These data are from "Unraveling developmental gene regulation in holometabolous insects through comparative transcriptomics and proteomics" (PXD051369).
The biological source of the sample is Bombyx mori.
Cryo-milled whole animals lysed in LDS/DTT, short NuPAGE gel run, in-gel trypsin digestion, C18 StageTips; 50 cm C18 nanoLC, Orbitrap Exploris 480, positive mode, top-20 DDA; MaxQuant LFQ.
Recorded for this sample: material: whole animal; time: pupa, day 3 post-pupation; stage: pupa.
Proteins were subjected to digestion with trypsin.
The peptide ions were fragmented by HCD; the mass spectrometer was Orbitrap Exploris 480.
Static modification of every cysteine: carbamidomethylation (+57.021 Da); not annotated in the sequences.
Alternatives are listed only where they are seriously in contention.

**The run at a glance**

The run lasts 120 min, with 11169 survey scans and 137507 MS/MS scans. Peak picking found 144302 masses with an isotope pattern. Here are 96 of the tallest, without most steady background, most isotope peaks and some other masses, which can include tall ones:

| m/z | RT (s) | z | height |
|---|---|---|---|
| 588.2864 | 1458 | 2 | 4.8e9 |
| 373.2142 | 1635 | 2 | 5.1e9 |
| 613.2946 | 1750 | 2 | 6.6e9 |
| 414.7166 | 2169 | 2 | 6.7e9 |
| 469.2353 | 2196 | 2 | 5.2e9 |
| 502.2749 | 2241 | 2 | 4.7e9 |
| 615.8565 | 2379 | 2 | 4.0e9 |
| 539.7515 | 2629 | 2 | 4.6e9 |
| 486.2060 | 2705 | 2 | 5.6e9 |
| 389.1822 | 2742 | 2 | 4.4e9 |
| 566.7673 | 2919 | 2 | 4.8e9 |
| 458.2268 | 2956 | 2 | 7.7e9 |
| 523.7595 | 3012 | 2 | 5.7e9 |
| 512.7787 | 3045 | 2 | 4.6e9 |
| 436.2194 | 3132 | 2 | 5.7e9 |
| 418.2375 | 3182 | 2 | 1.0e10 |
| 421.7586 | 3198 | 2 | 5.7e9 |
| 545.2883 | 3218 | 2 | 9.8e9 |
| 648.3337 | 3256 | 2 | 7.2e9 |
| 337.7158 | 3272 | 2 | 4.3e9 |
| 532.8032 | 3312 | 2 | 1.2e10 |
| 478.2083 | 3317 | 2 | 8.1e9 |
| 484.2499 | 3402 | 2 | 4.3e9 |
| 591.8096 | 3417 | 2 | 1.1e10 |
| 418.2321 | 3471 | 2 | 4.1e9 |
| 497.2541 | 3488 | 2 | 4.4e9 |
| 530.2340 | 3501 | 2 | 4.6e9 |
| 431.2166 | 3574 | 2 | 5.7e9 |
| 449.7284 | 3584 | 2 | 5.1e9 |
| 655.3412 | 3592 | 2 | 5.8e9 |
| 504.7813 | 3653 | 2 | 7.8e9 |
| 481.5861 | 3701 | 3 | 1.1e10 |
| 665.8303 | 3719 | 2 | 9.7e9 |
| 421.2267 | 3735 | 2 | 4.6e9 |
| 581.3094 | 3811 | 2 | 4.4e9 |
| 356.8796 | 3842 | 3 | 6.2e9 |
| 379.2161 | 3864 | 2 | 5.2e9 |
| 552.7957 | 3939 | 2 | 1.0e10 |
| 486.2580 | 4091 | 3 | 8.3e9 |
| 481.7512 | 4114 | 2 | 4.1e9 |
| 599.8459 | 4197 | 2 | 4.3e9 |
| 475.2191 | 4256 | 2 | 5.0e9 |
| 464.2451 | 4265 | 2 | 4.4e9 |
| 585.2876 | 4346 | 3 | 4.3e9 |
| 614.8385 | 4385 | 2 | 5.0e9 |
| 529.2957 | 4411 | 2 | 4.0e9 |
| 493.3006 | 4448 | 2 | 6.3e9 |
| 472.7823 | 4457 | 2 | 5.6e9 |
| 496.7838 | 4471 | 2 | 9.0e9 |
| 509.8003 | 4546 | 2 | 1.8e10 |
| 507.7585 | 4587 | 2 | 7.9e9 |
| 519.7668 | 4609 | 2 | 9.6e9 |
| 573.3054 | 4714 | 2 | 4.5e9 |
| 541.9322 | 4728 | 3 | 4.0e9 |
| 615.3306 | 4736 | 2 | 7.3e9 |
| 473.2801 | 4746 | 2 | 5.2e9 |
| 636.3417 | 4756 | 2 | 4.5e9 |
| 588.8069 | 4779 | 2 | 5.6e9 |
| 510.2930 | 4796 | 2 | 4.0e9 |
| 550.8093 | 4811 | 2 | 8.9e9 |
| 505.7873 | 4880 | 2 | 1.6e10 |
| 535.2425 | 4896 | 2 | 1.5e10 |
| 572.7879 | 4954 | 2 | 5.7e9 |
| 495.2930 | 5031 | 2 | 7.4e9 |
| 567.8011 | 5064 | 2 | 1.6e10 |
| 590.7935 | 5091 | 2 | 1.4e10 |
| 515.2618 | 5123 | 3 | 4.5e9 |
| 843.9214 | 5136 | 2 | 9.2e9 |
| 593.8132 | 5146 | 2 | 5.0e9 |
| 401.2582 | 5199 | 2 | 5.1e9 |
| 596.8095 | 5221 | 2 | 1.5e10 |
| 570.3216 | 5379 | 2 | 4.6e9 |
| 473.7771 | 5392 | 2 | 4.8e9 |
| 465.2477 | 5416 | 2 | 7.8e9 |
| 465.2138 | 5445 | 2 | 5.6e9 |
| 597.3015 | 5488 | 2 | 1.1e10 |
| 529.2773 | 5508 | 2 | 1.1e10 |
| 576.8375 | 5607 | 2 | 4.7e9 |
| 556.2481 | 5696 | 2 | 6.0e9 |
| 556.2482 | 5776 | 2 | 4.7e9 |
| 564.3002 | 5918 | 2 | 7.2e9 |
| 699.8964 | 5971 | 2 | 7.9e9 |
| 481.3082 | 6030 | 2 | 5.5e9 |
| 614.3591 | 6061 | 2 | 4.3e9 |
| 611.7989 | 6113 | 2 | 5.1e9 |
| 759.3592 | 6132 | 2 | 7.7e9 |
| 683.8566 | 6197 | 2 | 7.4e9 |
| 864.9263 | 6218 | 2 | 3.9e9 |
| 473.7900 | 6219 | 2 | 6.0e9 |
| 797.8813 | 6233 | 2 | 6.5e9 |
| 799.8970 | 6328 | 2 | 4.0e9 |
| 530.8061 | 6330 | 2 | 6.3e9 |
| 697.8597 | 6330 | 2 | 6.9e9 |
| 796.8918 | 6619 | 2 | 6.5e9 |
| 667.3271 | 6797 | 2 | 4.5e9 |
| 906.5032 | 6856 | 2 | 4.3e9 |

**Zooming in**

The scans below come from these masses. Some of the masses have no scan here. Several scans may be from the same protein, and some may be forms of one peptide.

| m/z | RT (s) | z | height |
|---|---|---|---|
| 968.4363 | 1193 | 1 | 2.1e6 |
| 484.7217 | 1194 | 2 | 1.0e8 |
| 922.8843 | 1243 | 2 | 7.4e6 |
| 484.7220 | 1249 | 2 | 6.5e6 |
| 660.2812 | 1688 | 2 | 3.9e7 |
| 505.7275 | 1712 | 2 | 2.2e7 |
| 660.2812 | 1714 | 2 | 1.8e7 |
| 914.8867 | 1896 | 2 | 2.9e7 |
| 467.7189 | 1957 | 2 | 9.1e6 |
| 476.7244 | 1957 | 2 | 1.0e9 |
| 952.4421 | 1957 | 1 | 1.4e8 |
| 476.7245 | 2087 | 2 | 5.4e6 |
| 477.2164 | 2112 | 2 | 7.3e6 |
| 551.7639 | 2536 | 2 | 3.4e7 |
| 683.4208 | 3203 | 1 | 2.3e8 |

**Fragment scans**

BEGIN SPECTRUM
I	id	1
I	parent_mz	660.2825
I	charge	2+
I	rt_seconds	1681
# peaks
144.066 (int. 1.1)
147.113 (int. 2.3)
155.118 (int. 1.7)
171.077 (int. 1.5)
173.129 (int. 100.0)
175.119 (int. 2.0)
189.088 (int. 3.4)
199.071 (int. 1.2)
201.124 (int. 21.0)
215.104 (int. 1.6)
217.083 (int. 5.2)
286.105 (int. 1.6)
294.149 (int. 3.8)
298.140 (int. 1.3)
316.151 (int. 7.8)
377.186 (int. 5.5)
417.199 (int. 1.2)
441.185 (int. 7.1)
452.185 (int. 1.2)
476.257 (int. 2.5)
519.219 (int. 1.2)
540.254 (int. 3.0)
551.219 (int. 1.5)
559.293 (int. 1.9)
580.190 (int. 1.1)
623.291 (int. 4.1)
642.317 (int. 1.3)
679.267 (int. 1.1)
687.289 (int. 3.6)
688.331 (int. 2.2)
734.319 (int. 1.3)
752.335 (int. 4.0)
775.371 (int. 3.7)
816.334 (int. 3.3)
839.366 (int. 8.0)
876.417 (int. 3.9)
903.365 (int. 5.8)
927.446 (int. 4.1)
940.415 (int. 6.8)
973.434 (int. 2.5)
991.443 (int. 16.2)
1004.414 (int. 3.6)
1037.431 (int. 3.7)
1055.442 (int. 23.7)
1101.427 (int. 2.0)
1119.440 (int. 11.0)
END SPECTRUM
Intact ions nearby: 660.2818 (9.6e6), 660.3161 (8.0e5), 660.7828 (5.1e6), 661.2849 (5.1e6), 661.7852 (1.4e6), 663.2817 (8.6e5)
Annotation:
y1: 147.113
int. TS-H2O: 171.077
a2: 173.129
int. TS: 189.088
int. DT-H2O: 199.071
b2: 201.124
int. VD: 215.104
int. DT: 217.083
b3-H2O: 298.140
b3: 316.151
b4: 417.199
y3: 441.185
y7^2: 452.185
y4: 540.254
y9-H2O^2: 551.219
y5-CH4SO: 623.291
y5: 687.289
y6-CH4SO: 752.335
y6: 816.334
y7-CH4SO: 839.366
y7: 903.365
y8-CH4SO: 940.415
y8: 1004.414
y9-CH4SO: 1055.442
y9-H2O: 1101.427
y9: 1119.440
Candidates, best first:
  TVDTSEM[+15.9949]VMM[+31.9898]K [low]
  TVDTSEM[+15.9949]VM[+31.9898]MK [low]
Source protein: Sex-specific storage-protein 1 (SP1, P09179)

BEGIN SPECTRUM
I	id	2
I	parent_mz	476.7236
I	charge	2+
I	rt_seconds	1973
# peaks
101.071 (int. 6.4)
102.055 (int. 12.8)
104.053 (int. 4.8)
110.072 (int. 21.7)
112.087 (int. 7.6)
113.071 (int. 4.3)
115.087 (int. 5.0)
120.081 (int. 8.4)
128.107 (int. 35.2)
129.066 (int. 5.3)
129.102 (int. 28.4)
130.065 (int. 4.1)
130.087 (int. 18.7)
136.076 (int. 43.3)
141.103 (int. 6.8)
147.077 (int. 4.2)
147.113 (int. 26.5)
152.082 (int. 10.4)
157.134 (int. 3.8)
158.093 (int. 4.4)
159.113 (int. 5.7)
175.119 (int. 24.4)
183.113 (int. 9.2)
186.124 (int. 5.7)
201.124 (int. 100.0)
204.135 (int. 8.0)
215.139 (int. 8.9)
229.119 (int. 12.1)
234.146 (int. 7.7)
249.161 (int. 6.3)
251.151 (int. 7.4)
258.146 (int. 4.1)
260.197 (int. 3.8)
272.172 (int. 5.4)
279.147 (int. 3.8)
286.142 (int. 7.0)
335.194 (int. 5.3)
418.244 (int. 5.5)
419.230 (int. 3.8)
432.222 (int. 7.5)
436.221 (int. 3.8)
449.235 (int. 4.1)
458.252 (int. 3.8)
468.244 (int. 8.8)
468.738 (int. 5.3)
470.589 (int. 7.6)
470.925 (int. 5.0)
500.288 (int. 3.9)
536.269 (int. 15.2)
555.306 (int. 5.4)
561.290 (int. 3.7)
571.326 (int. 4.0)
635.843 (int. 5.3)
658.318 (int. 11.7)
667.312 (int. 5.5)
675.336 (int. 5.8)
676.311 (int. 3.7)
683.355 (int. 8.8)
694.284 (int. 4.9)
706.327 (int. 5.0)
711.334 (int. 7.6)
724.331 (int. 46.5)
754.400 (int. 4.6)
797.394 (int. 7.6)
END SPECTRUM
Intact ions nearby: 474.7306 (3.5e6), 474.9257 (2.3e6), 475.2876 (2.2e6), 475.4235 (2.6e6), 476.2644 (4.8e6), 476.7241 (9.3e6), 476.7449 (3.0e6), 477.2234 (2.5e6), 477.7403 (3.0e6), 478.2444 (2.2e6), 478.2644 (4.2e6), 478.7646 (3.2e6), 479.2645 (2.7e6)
Annotation:
imm M: 104.053
y1-H2O: 129.102
y1-NH3: 130.087
y1: 147.113
a2: 201.124
b2: 229.119
y2: 234.146
a3: 258.146
b3: 286.142
y3: 335.194
y4: 449.235
y5: 536.269
y6: 667.312
y7-H2O: 706.327
y7: 724.331
Candidates, best first:
  DLGMSNTSK [very high]
Source protein: Sex-specific storage-protein 1 (SP1, P09179)

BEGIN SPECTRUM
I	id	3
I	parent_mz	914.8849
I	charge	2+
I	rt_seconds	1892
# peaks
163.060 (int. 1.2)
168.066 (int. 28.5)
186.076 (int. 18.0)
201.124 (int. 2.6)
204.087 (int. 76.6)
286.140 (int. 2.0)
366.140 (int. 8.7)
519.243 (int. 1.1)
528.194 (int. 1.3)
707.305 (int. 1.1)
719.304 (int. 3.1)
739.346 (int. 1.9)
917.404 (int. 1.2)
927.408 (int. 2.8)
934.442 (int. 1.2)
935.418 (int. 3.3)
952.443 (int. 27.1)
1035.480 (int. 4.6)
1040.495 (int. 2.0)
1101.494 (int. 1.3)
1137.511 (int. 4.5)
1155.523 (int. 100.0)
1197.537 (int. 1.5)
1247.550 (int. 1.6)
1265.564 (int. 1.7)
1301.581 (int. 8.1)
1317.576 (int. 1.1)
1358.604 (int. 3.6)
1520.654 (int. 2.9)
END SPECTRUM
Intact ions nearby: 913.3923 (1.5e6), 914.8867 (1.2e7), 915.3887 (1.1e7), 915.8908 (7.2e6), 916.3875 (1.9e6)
Annotation:
HexNAc-2H2O oxonium: 168.066
HexNAc-H2O oxonium: 186.076
a2: 201.124
HexNAc oxonium: 204.087
b3: 286.140
HexHexNAc oxonium: 366.140
y5-NH3: 519.243
Hex2HexNAc oxonium: 528.194
y7-NH3: 707.305
b7: 719.304
Y0: 952.443
Y1: 1155.523
Y1+Fuc: 1301.581
Y2: 1358.604
Y3: 1520.654
Candidates, best first:
  DLGMSN[+876.3223]TSK [high]
Source protein: Sex-specific storage-protein 1 (SP1, P09179)

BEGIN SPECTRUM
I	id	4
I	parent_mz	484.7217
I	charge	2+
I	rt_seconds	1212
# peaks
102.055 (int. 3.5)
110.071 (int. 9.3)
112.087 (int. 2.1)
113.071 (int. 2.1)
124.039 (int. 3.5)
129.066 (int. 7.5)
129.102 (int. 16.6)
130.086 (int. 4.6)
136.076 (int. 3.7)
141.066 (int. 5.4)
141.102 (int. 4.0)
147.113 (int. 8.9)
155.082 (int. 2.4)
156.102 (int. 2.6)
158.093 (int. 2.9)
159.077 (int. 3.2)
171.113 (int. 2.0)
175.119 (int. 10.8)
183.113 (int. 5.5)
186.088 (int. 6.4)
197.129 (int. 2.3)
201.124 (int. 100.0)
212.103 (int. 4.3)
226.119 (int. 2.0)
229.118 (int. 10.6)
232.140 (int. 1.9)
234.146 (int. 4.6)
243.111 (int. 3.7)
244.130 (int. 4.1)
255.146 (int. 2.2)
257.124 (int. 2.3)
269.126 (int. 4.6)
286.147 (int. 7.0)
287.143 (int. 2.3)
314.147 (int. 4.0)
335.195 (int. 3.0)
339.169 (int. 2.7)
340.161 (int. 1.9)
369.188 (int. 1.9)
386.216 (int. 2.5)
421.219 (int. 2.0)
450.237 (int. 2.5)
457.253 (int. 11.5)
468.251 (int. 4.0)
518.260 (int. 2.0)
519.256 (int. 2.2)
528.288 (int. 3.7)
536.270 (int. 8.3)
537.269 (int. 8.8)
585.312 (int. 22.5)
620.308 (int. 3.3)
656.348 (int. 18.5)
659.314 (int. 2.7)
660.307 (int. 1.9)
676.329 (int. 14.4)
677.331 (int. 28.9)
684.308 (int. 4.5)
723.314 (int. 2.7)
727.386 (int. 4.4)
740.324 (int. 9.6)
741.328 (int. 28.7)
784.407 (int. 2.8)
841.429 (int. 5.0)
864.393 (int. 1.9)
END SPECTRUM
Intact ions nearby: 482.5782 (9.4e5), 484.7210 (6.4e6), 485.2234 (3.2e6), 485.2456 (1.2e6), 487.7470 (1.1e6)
Relative to scan 2, this peptide measures about 16.00 Da heavier. Shared peaks include scan 2's b2, y1, y2, y3 and y5. Moved by the same mass: scan 2's y7 to 740.324.
Annotation:
y1-H2O: 129.102
y1-NH3: 130.086
y1: 147.113
a2: 201.124
b2: 229.118
y2: 234.146
y3: 335.195
y5-H2O: 518.260
y5: 536.270
y7-CH4SO: 676.329
y7: 740.324
Candidates, best first:
  DLGM[+15.9949]SNTSK [very high]
Source protein: Sex-specific storage-protein 1 (SP1, P09179)

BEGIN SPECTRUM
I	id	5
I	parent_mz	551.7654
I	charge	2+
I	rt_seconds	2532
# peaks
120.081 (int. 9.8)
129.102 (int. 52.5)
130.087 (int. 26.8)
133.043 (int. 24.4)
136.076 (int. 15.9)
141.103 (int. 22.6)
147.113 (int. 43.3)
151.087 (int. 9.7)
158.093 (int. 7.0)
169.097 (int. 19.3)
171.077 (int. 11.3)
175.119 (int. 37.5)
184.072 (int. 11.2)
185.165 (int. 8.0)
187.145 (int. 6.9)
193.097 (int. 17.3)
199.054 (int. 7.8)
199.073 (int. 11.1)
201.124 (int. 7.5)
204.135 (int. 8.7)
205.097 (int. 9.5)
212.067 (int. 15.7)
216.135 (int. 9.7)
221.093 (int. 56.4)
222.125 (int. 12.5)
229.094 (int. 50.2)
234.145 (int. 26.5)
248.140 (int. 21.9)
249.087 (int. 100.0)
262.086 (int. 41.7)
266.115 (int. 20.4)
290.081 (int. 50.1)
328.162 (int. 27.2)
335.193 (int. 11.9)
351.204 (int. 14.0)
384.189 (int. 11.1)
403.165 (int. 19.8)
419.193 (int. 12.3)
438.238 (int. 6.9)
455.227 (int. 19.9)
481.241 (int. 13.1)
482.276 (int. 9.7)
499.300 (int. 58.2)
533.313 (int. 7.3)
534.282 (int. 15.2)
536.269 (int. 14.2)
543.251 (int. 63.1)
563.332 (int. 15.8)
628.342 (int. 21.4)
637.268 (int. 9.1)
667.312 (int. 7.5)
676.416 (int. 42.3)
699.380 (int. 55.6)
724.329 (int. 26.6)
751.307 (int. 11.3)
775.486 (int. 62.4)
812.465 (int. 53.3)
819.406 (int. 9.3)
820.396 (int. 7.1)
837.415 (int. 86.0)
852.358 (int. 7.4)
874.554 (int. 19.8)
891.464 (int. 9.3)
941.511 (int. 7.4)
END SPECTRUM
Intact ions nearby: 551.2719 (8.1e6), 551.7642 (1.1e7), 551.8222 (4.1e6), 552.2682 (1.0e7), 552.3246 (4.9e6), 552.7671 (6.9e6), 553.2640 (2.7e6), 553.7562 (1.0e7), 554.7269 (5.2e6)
Compared with scan 2, this peptide measures about 150.08 Da heavier. The peaks in common include scan 2's y1, y2, y3, y5, y6 and y7.
Annotation:
y1-H2O: 129.102
y1-NH3: 130.087
y1: 147.113
y2-H2O: 216.135
y2: 234.145
b2-NH3: 249.087
b2: 266.115
y3: 335.193
a3: 351.204
b4-NH3: 419.193
y5: 536.269
prec-NH3^2: 543.251
b6-NH3: 637.268
y6: 667.312
y7: 724.329
b7-NH3: 751.307
y8-H2O: 819.406
y8-NH3: 820.396
y8: 837.415
b8-NH3: 852.358
Candidates, best first:
  KDLGMSNTSK with a sodium ion in place of a proton (+21.982 Da); the site is not settled [high]
Source protein: Sex-specific storage-protein 1 (SP1, P09179)

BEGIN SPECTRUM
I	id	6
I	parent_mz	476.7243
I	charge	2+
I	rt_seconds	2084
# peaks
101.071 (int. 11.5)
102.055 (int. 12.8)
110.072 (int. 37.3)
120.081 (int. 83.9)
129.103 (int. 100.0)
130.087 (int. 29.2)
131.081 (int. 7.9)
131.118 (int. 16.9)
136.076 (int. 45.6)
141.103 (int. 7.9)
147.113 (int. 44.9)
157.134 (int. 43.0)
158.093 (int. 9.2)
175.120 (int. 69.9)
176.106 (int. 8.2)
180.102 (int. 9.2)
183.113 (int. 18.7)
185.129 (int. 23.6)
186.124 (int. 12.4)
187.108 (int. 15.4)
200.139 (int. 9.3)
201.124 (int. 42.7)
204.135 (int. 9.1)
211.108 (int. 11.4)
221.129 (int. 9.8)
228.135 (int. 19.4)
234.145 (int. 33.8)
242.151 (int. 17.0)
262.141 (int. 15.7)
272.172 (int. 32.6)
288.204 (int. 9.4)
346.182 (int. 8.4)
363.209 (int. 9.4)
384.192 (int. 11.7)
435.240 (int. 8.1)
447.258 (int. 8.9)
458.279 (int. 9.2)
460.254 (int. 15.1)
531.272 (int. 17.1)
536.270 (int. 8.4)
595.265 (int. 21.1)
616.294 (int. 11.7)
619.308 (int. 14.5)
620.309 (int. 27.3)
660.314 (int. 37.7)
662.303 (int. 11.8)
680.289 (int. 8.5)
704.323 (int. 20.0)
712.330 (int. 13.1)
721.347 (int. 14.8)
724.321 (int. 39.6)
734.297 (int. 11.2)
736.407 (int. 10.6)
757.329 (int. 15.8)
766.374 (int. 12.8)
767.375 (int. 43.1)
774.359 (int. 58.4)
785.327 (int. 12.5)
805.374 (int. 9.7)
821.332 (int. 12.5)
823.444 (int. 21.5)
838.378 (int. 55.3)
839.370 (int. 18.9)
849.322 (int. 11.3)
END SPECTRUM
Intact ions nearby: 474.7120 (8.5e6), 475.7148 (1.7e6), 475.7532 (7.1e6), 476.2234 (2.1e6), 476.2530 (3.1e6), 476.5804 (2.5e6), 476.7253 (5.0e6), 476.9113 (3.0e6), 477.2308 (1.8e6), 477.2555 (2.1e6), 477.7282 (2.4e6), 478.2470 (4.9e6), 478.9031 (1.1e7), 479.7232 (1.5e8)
Same precursor as scan 2, but 2 min later. The peaks in common include scan 2's y1, y2, y5 and y7.
Annotation:
y1-H2O: 129.103
y1-NH3: 130.087
y1: 147.113
a2: 201.124
b2-H2O: 211.108
y2: 234.145
y5: 536.270
y7: 724.321
Candidates, best first:
  DLGMSNTSK [high]
  INECM[+15.9949]LR at M+1 [very low]
Source protein: Sex-specific storage-protein 1 (SP1, P09179)

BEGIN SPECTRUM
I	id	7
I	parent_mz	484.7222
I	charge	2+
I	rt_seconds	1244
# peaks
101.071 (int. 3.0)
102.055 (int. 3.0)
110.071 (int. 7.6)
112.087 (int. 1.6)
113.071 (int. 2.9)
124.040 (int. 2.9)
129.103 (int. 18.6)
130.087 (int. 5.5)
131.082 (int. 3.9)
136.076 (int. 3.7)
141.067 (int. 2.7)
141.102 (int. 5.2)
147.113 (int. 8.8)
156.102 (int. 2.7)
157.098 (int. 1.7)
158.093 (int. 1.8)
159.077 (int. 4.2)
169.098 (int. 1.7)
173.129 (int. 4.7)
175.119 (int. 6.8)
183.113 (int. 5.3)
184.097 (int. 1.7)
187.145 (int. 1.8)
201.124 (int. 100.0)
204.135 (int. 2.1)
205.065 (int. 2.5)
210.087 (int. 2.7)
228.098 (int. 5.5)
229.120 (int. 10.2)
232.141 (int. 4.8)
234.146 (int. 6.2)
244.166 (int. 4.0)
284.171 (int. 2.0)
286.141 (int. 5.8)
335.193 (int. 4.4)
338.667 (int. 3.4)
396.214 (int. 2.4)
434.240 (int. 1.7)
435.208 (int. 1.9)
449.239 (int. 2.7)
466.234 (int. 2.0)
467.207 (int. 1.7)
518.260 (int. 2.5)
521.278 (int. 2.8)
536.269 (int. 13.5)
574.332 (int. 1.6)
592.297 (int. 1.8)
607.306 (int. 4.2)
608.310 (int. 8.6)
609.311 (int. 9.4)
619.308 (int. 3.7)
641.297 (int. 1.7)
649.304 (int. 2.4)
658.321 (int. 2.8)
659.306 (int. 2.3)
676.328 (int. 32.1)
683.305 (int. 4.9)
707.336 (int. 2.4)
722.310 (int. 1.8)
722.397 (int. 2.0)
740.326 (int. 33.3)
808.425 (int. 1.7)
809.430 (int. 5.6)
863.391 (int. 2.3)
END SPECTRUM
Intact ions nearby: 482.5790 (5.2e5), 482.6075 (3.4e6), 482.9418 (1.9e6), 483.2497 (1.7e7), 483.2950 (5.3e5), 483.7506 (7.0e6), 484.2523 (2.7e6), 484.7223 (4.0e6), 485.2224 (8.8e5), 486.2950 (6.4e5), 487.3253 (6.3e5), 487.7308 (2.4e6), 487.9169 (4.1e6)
The same precursor as scan 4. The peaks in common include that scan's b2, y1, y2, y3, y5 and y7.
Annotation:
y1-H2O: 129.103
y1-NH3: 130.087
y1: 147.113
a2: 201.124
int. GM[+15.9949]: 205.065
b2: 229.120
y2: 234.146
b3: 286.141
y3: 335.193
y4: 449.239
y5-H2O: 518.260
y5: 536.269
y6-CH4SO: 619.308
y7-CH4SO: 676.328
y6: 683.305
y7-H2O: 722.310
y7: 740.326
Candidates, best first:
  DLGM[+15.9949]SNTSK [very high]
Source protein: Sex-specific storage-protein 1 (SP1, P09179)

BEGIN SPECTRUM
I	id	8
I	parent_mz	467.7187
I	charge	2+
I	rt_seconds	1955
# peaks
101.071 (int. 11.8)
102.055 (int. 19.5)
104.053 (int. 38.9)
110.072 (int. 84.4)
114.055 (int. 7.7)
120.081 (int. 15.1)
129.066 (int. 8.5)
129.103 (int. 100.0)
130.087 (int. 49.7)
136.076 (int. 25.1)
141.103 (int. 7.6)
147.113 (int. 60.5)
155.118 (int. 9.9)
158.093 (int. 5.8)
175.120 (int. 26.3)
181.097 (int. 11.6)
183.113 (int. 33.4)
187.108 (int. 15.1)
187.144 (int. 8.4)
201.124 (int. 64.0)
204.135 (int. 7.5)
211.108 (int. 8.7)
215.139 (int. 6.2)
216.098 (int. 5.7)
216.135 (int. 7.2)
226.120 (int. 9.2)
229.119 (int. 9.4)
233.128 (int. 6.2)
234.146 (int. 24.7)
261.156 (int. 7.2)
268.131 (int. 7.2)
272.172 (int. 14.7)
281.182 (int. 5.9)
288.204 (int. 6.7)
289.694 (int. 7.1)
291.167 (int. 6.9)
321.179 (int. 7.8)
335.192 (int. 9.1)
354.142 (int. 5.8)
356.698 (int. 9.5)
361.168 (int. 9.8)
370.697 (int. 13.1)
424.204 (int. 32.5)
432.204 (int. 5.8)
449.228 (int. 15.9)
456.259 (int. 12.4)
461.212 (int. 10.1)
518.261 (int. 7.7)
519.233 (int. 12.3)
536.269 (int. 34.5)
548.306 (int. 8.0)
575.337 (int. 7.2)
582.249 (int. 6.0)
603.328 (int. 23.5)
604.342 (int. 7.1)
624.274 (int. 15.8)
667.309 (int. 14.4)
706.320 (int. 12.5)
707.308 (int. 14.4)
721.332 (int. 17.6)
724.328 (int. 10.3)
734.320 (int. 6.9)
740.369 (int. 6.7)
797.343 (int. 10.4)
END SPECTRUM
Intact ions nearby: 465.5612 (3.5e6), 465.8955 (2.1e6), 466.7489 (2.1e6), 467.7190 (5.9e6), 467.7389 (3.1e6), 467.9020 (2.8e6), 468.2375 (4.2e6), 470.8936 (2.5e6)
Against scan 2, this peptide measures about 18.01 Da lighter. Recurring here: scan 2's y1, y2, y3, y5, y6 and y7. Moved by the same mass: scan 2's b2 to 211.108, b3 to 268.131.
Annotation:
imm M: 104.053
y1-H2O: 129.103
y1-NH3: 130.087
y1: 147.113
a2: 183.113
b2: 211.108
y2-H2O: 216.135
y2: 234.146
b3: 268.131
y3: 335.192
y4-NH3: 432.204
y5-H2O: 518.261
y5: 536.269
y6: 667.309
y7-H2O: 706.320
y7-NH3: 707.308
y7: 724.328
Candidates, best first:
  D[-18.0106]LGMSNTSK [high]
Source protein: Sex-specific storage-protein 1 (SP1, P09179)

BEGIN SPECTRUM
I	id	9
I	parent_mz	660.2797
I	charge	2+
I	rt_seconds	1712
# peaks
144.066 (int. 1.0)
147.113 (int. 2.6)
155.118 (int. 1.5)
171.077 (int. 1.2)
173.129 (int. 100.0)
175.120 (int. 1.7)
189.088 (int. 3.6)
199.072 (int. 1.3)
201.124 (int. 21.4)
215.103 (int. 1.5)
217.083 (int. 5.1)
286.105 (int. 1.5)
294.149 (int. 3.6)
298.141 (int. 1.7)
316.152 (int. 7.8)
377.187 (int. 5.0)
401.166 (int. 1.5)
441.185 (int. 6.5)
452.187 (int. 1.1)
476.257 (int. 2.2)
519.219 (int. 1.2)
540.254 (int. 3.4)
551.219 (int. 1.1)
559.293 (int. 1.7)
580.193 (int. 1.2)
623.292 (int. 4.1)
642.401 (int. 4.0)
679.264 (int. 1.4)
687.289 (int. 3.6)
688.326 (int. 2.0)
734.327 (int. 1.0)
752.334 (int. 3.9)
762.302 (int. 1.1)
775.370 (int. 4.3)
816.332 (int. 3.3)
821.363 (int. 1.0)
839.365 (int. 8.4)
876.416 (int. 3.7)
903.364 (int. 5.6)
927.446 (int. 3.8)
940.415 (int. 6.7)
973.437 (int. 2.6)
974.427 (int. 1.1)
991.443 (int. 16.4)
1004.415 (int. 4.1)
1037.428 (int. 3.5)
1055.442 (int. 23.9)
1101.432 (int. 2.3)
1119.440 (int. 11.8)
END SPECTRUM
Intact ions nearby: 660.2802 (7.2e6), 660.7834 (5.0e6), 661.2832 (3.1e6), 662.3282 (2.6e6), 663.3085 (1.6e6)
Annotation:
y1: 147.113
int. TS-H2O: 171.077
a2: 173.129
int. TS: 189.088
int. DT-H2O: 199.072
b2: 201.124
int. VD: 215.103
int. DT: 217.083
b3-H2O: 298.141
b3: 316.152
y3: 441.185
y7^2: 452.187
y4: 540.254
y9-H2O^2: 551.219
y5-CH4SO: 623.292
y5: 687.289
y6-CH4SO: 752.334
b7-H2O: 762.302
y6: 816.332
y7-CH4SO: 839.365
y7: 903.364
y8-CH4SO: 940.415
y8: 1004.415
y9-CH4SO: 1055.442
y9-H2O: 1101.432
y9: 1119.440
Candidates, best first:
  TVDTSEM[+15.9949]VMM[+31.9898]K [low]
  TVDTSEM[+15.9949]VM[+31.9898]MK [low]
Source protein: Sex-specific storage-protein 1 (SP1, P09179)

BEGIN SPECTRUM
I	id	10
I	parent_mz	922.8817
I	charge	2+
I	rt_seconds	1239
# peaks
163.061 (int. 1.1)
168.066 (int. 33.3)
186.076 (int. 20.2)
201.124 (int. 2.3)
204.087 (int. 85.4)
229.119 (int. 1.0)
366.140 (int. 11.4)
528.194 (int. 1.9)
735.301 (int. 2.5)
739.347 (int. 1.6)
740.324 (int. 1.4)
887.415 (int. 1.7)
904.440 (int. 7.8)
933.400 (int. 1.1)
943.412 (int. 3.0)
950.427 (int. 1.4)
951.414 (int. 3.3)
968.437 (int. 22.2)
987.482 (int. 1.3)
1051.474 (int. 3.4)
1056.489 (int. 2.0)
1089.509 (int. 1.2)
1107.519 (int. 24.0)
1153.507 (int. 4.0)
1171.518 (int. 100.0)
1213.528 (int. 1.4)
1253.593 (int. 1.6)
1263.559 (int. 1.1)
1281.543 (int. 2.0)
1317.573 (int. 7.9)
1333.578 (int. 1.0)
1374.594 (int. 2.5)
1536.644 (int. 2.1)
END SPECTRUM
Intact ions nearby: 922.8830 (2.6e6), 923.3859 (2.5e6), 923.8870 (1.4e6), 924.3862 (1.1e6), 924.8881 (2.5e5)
Annotation:
HexNAc-2H2O oxonium: 168.066
HexNAc-H2O oxonium: 186.076
a2: 201.124
HexNAc oxonium: 204.087
b2: 229.119
HexHexNAc oxonium: 366.140
Hex2HexNAc oxonium: 528.194
b7: 735.301
y7: 740.324
Y0: 968.437
Y1: 1171.518
Y1+Fuc: 1317.573
Y2: 1374.594
Y3: 1536.644
Candidates, best first:
  DLGM[+15.9949]SN[+876.3223]TSK [high]
Source protein: Sex-specific storage-protein 1 (SP1, P09179)

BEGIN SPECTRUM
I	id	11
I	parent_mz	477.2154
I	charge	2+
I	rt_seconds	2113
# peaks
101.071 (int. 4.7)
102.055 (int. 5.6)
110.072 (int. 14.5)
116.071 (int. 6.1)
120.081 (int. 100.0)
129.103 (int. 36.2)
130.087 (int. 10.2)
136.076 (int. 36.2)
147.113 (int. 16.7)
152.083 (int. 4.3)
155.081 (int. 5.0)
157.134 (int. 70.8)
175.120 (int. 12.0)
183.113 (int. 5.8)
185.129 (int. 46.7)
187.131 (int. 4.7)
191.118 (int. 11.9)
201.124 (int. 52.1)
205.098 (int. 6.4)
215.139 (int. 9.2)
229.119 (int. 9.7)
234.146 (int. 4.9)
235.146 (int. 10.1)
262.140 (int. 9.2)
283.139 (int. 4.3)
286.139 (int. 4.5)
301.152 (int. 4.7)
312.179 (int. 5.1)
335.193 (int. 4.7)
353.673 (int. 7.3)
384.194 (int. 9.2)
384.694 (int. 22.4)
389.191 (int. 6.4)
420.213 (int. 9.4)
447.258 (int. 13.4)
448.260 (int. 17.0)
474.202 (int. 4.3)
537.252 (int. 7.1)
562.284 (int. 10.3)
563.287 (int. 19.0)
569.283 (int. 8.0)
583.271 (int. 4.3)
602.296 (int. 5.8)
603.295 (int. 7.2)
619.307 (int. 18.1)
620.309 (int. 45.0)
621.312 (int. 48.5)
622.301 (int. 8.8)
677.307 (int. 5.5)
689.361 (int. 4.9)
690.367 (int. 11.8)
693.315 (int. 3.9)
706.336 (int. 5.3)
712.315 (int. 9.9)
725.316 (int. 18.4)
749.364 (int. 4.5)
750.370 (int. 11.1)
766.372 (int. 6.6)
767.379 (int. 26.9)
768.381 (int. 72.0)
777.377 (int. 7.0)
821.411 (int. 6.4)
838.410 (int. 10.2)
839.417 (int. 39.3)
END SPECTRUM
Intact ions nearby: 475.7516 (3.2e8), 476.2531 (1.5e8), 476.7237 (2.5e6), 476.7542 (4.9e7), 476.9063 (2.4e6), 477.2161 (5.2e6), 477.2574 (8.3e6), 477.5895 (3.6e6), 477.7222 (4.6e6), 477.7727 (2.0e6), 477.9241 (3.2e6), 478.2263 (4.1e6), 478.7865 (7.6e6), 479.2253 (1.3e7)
Against scan 6, this peptide measures about 0.98 Da heavier. Recurring here: that scan's y1 and y2. Shifted by that mass: scan 6's y5 to 537.252, y7 to 725.316.
Annotation:
y1-H2O: 129.103
y1-NH3: 130.087
y1: 147.113
a2: 201.124
b2: 229.119
y2: 234.146
b3: 286.139
y3: 335.193
y5: 537.252
y7: 725.316
Candidates, best first:
  DLGMSN[+0.9840]TSK [high]
Source protein: Sex-specific storage-protein 1 (SP1, P09179)

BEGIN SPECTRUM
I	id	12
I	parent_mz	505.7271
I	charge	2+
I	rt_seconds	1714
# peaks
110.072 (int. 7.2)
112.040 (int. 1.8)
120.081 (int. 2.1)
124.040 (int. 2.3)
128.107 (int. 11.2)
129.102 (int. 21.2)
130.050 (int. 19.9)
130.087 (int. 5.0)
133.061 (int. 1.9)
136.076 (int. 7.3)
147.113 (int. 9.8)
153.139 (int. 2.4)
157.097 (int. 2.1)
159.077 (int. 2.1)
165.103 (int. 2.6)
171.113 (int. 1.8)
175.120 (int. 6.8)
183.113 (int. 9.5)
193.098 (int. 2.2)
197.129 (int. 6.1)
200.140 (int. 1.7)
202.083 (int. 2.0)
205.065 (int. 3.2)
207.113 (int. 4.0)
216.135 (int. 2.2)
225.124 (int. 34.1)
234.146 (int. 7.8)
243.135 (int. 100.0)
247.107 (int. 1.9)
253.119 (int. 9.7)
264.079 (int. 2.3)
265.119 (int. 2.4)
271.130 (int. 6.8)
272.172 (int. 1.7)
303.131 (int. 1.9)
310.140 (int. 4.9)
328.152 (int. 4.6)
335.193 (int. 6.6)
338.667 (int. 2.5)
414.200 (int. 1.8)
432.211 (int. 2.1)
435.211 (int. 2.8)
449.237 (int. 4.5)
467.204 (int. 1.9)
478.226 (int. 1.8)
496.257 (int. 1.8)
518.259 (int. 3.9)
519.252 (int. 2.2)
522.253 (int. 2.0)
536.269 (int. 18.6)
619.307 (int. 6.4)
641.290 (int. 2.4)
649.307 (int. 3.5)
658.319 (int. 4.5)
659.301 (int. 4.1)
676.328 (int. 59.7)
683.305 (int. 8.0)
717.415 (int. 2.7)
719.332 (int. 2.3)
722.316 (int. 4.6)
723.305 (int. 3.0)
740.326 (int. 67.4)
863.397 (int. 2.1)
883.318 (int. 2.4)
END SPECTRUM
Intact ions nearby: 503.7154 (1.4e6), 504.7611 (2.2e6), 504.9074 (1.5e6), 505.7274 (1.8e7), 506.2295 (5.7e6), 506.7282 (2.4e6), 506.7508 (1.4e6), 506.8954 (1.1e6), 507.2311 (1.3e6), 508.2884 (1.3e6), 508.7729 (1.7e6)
Against scan 7, this peptide measures about 42.01 Da heavier. The peaks in common include scan 7's y1, y2, y3, y4, y5, y6 and y7. Moved by the same mass: scan 7's b2 to 271.130, b3 to 328.152.
Annotation:
y1-H2O: 129.102
a1: 130.050
y1-NH3: 130.087
y1: 147.113
int. LG: 171.113
int. SN: 202.083
int. GM[+15.9949]: 205.065
y2-H2O: 216.135
y4^2: 225.124
y2: 234.146
a2: 243.135
b2-H2O: 253.119
b2: 271.130
int. SNT: 303.131
b3-H2O: 310.140
b3: 328.152
y3: 335.193
y4-NH3: 432.211
y4: 449.237
y5-H2O: 518.259
y5: 536.269
y6-CH4SO: 619.307
y7-CH4SO: 676.328
y6: 683.305
y7-H2O: 722.316
y7-NH3: 723.305
y7: 740.326
Candidates, best first:
  [+42.0106]-DLGM[+15.9949]SNTSK [moderate]
Source protein: Sex-specific storage-protein 1 (SP1, P09179), if the peptide is right

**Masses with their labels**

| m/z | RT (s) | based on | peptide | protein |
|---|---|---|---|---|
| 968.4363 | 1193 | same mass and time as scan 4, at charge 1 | DLGM[+15.9949]SNTSK | SP1 |
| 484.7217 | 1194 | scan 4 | DLGM[+15.9949]SNTSK | SP1 |
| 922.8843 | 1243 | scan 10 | DLGM[+15.9949]SN[+876.3223]TSK | SP1 |
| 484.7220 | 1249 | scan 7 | DLGM[+15.9949]SNTSK | SP1 |
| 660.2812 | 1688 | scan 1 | TVDTSEM[+15.9949]VMM[+31.9898]K (site uncertain) | SP1 |
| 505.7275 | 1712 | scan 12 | [+42.0106]-DLGM[+15.9949]SNTSK (uncertain) | SP1, if the peptide is right |
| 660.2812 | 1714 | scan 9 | TVDTSEM[+15.9949]VMM[+31.9898]K (site uncertain) | SP1 |
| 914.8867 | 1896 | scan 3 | DLGMSN[+876.3223]TSK | SP1 |
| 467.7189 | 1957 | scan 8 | D[-18.0106]LGMSNTSK | SP1 |
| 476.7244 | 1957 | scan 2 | DLGMSNTSK | SP1 |
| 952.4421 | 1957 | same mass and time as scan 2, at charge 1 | DLGMSNTSK | SP1 |
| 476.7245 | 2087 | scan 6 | DLGMSNTSK | SP1 |
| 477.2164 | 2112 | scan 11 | DLGMSN[+0.9840]TSK | SP1 |
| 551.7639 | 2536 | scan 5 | KDLGMSNTSK with a sodium ion in place of a proton (+21.982 Da) (unlocalised) | SP1 |
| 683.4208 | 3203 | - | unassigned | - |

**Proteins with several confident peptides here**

- Scans 1, 2, 3, 4, 5, 6, 7, 8, 9, 10 and 11: 3 peptides of Sex-specific storage-protein 1 (SP1, P09179). These scans cover residues 700-720 of its 747 residues. Scan 12 may belong here too.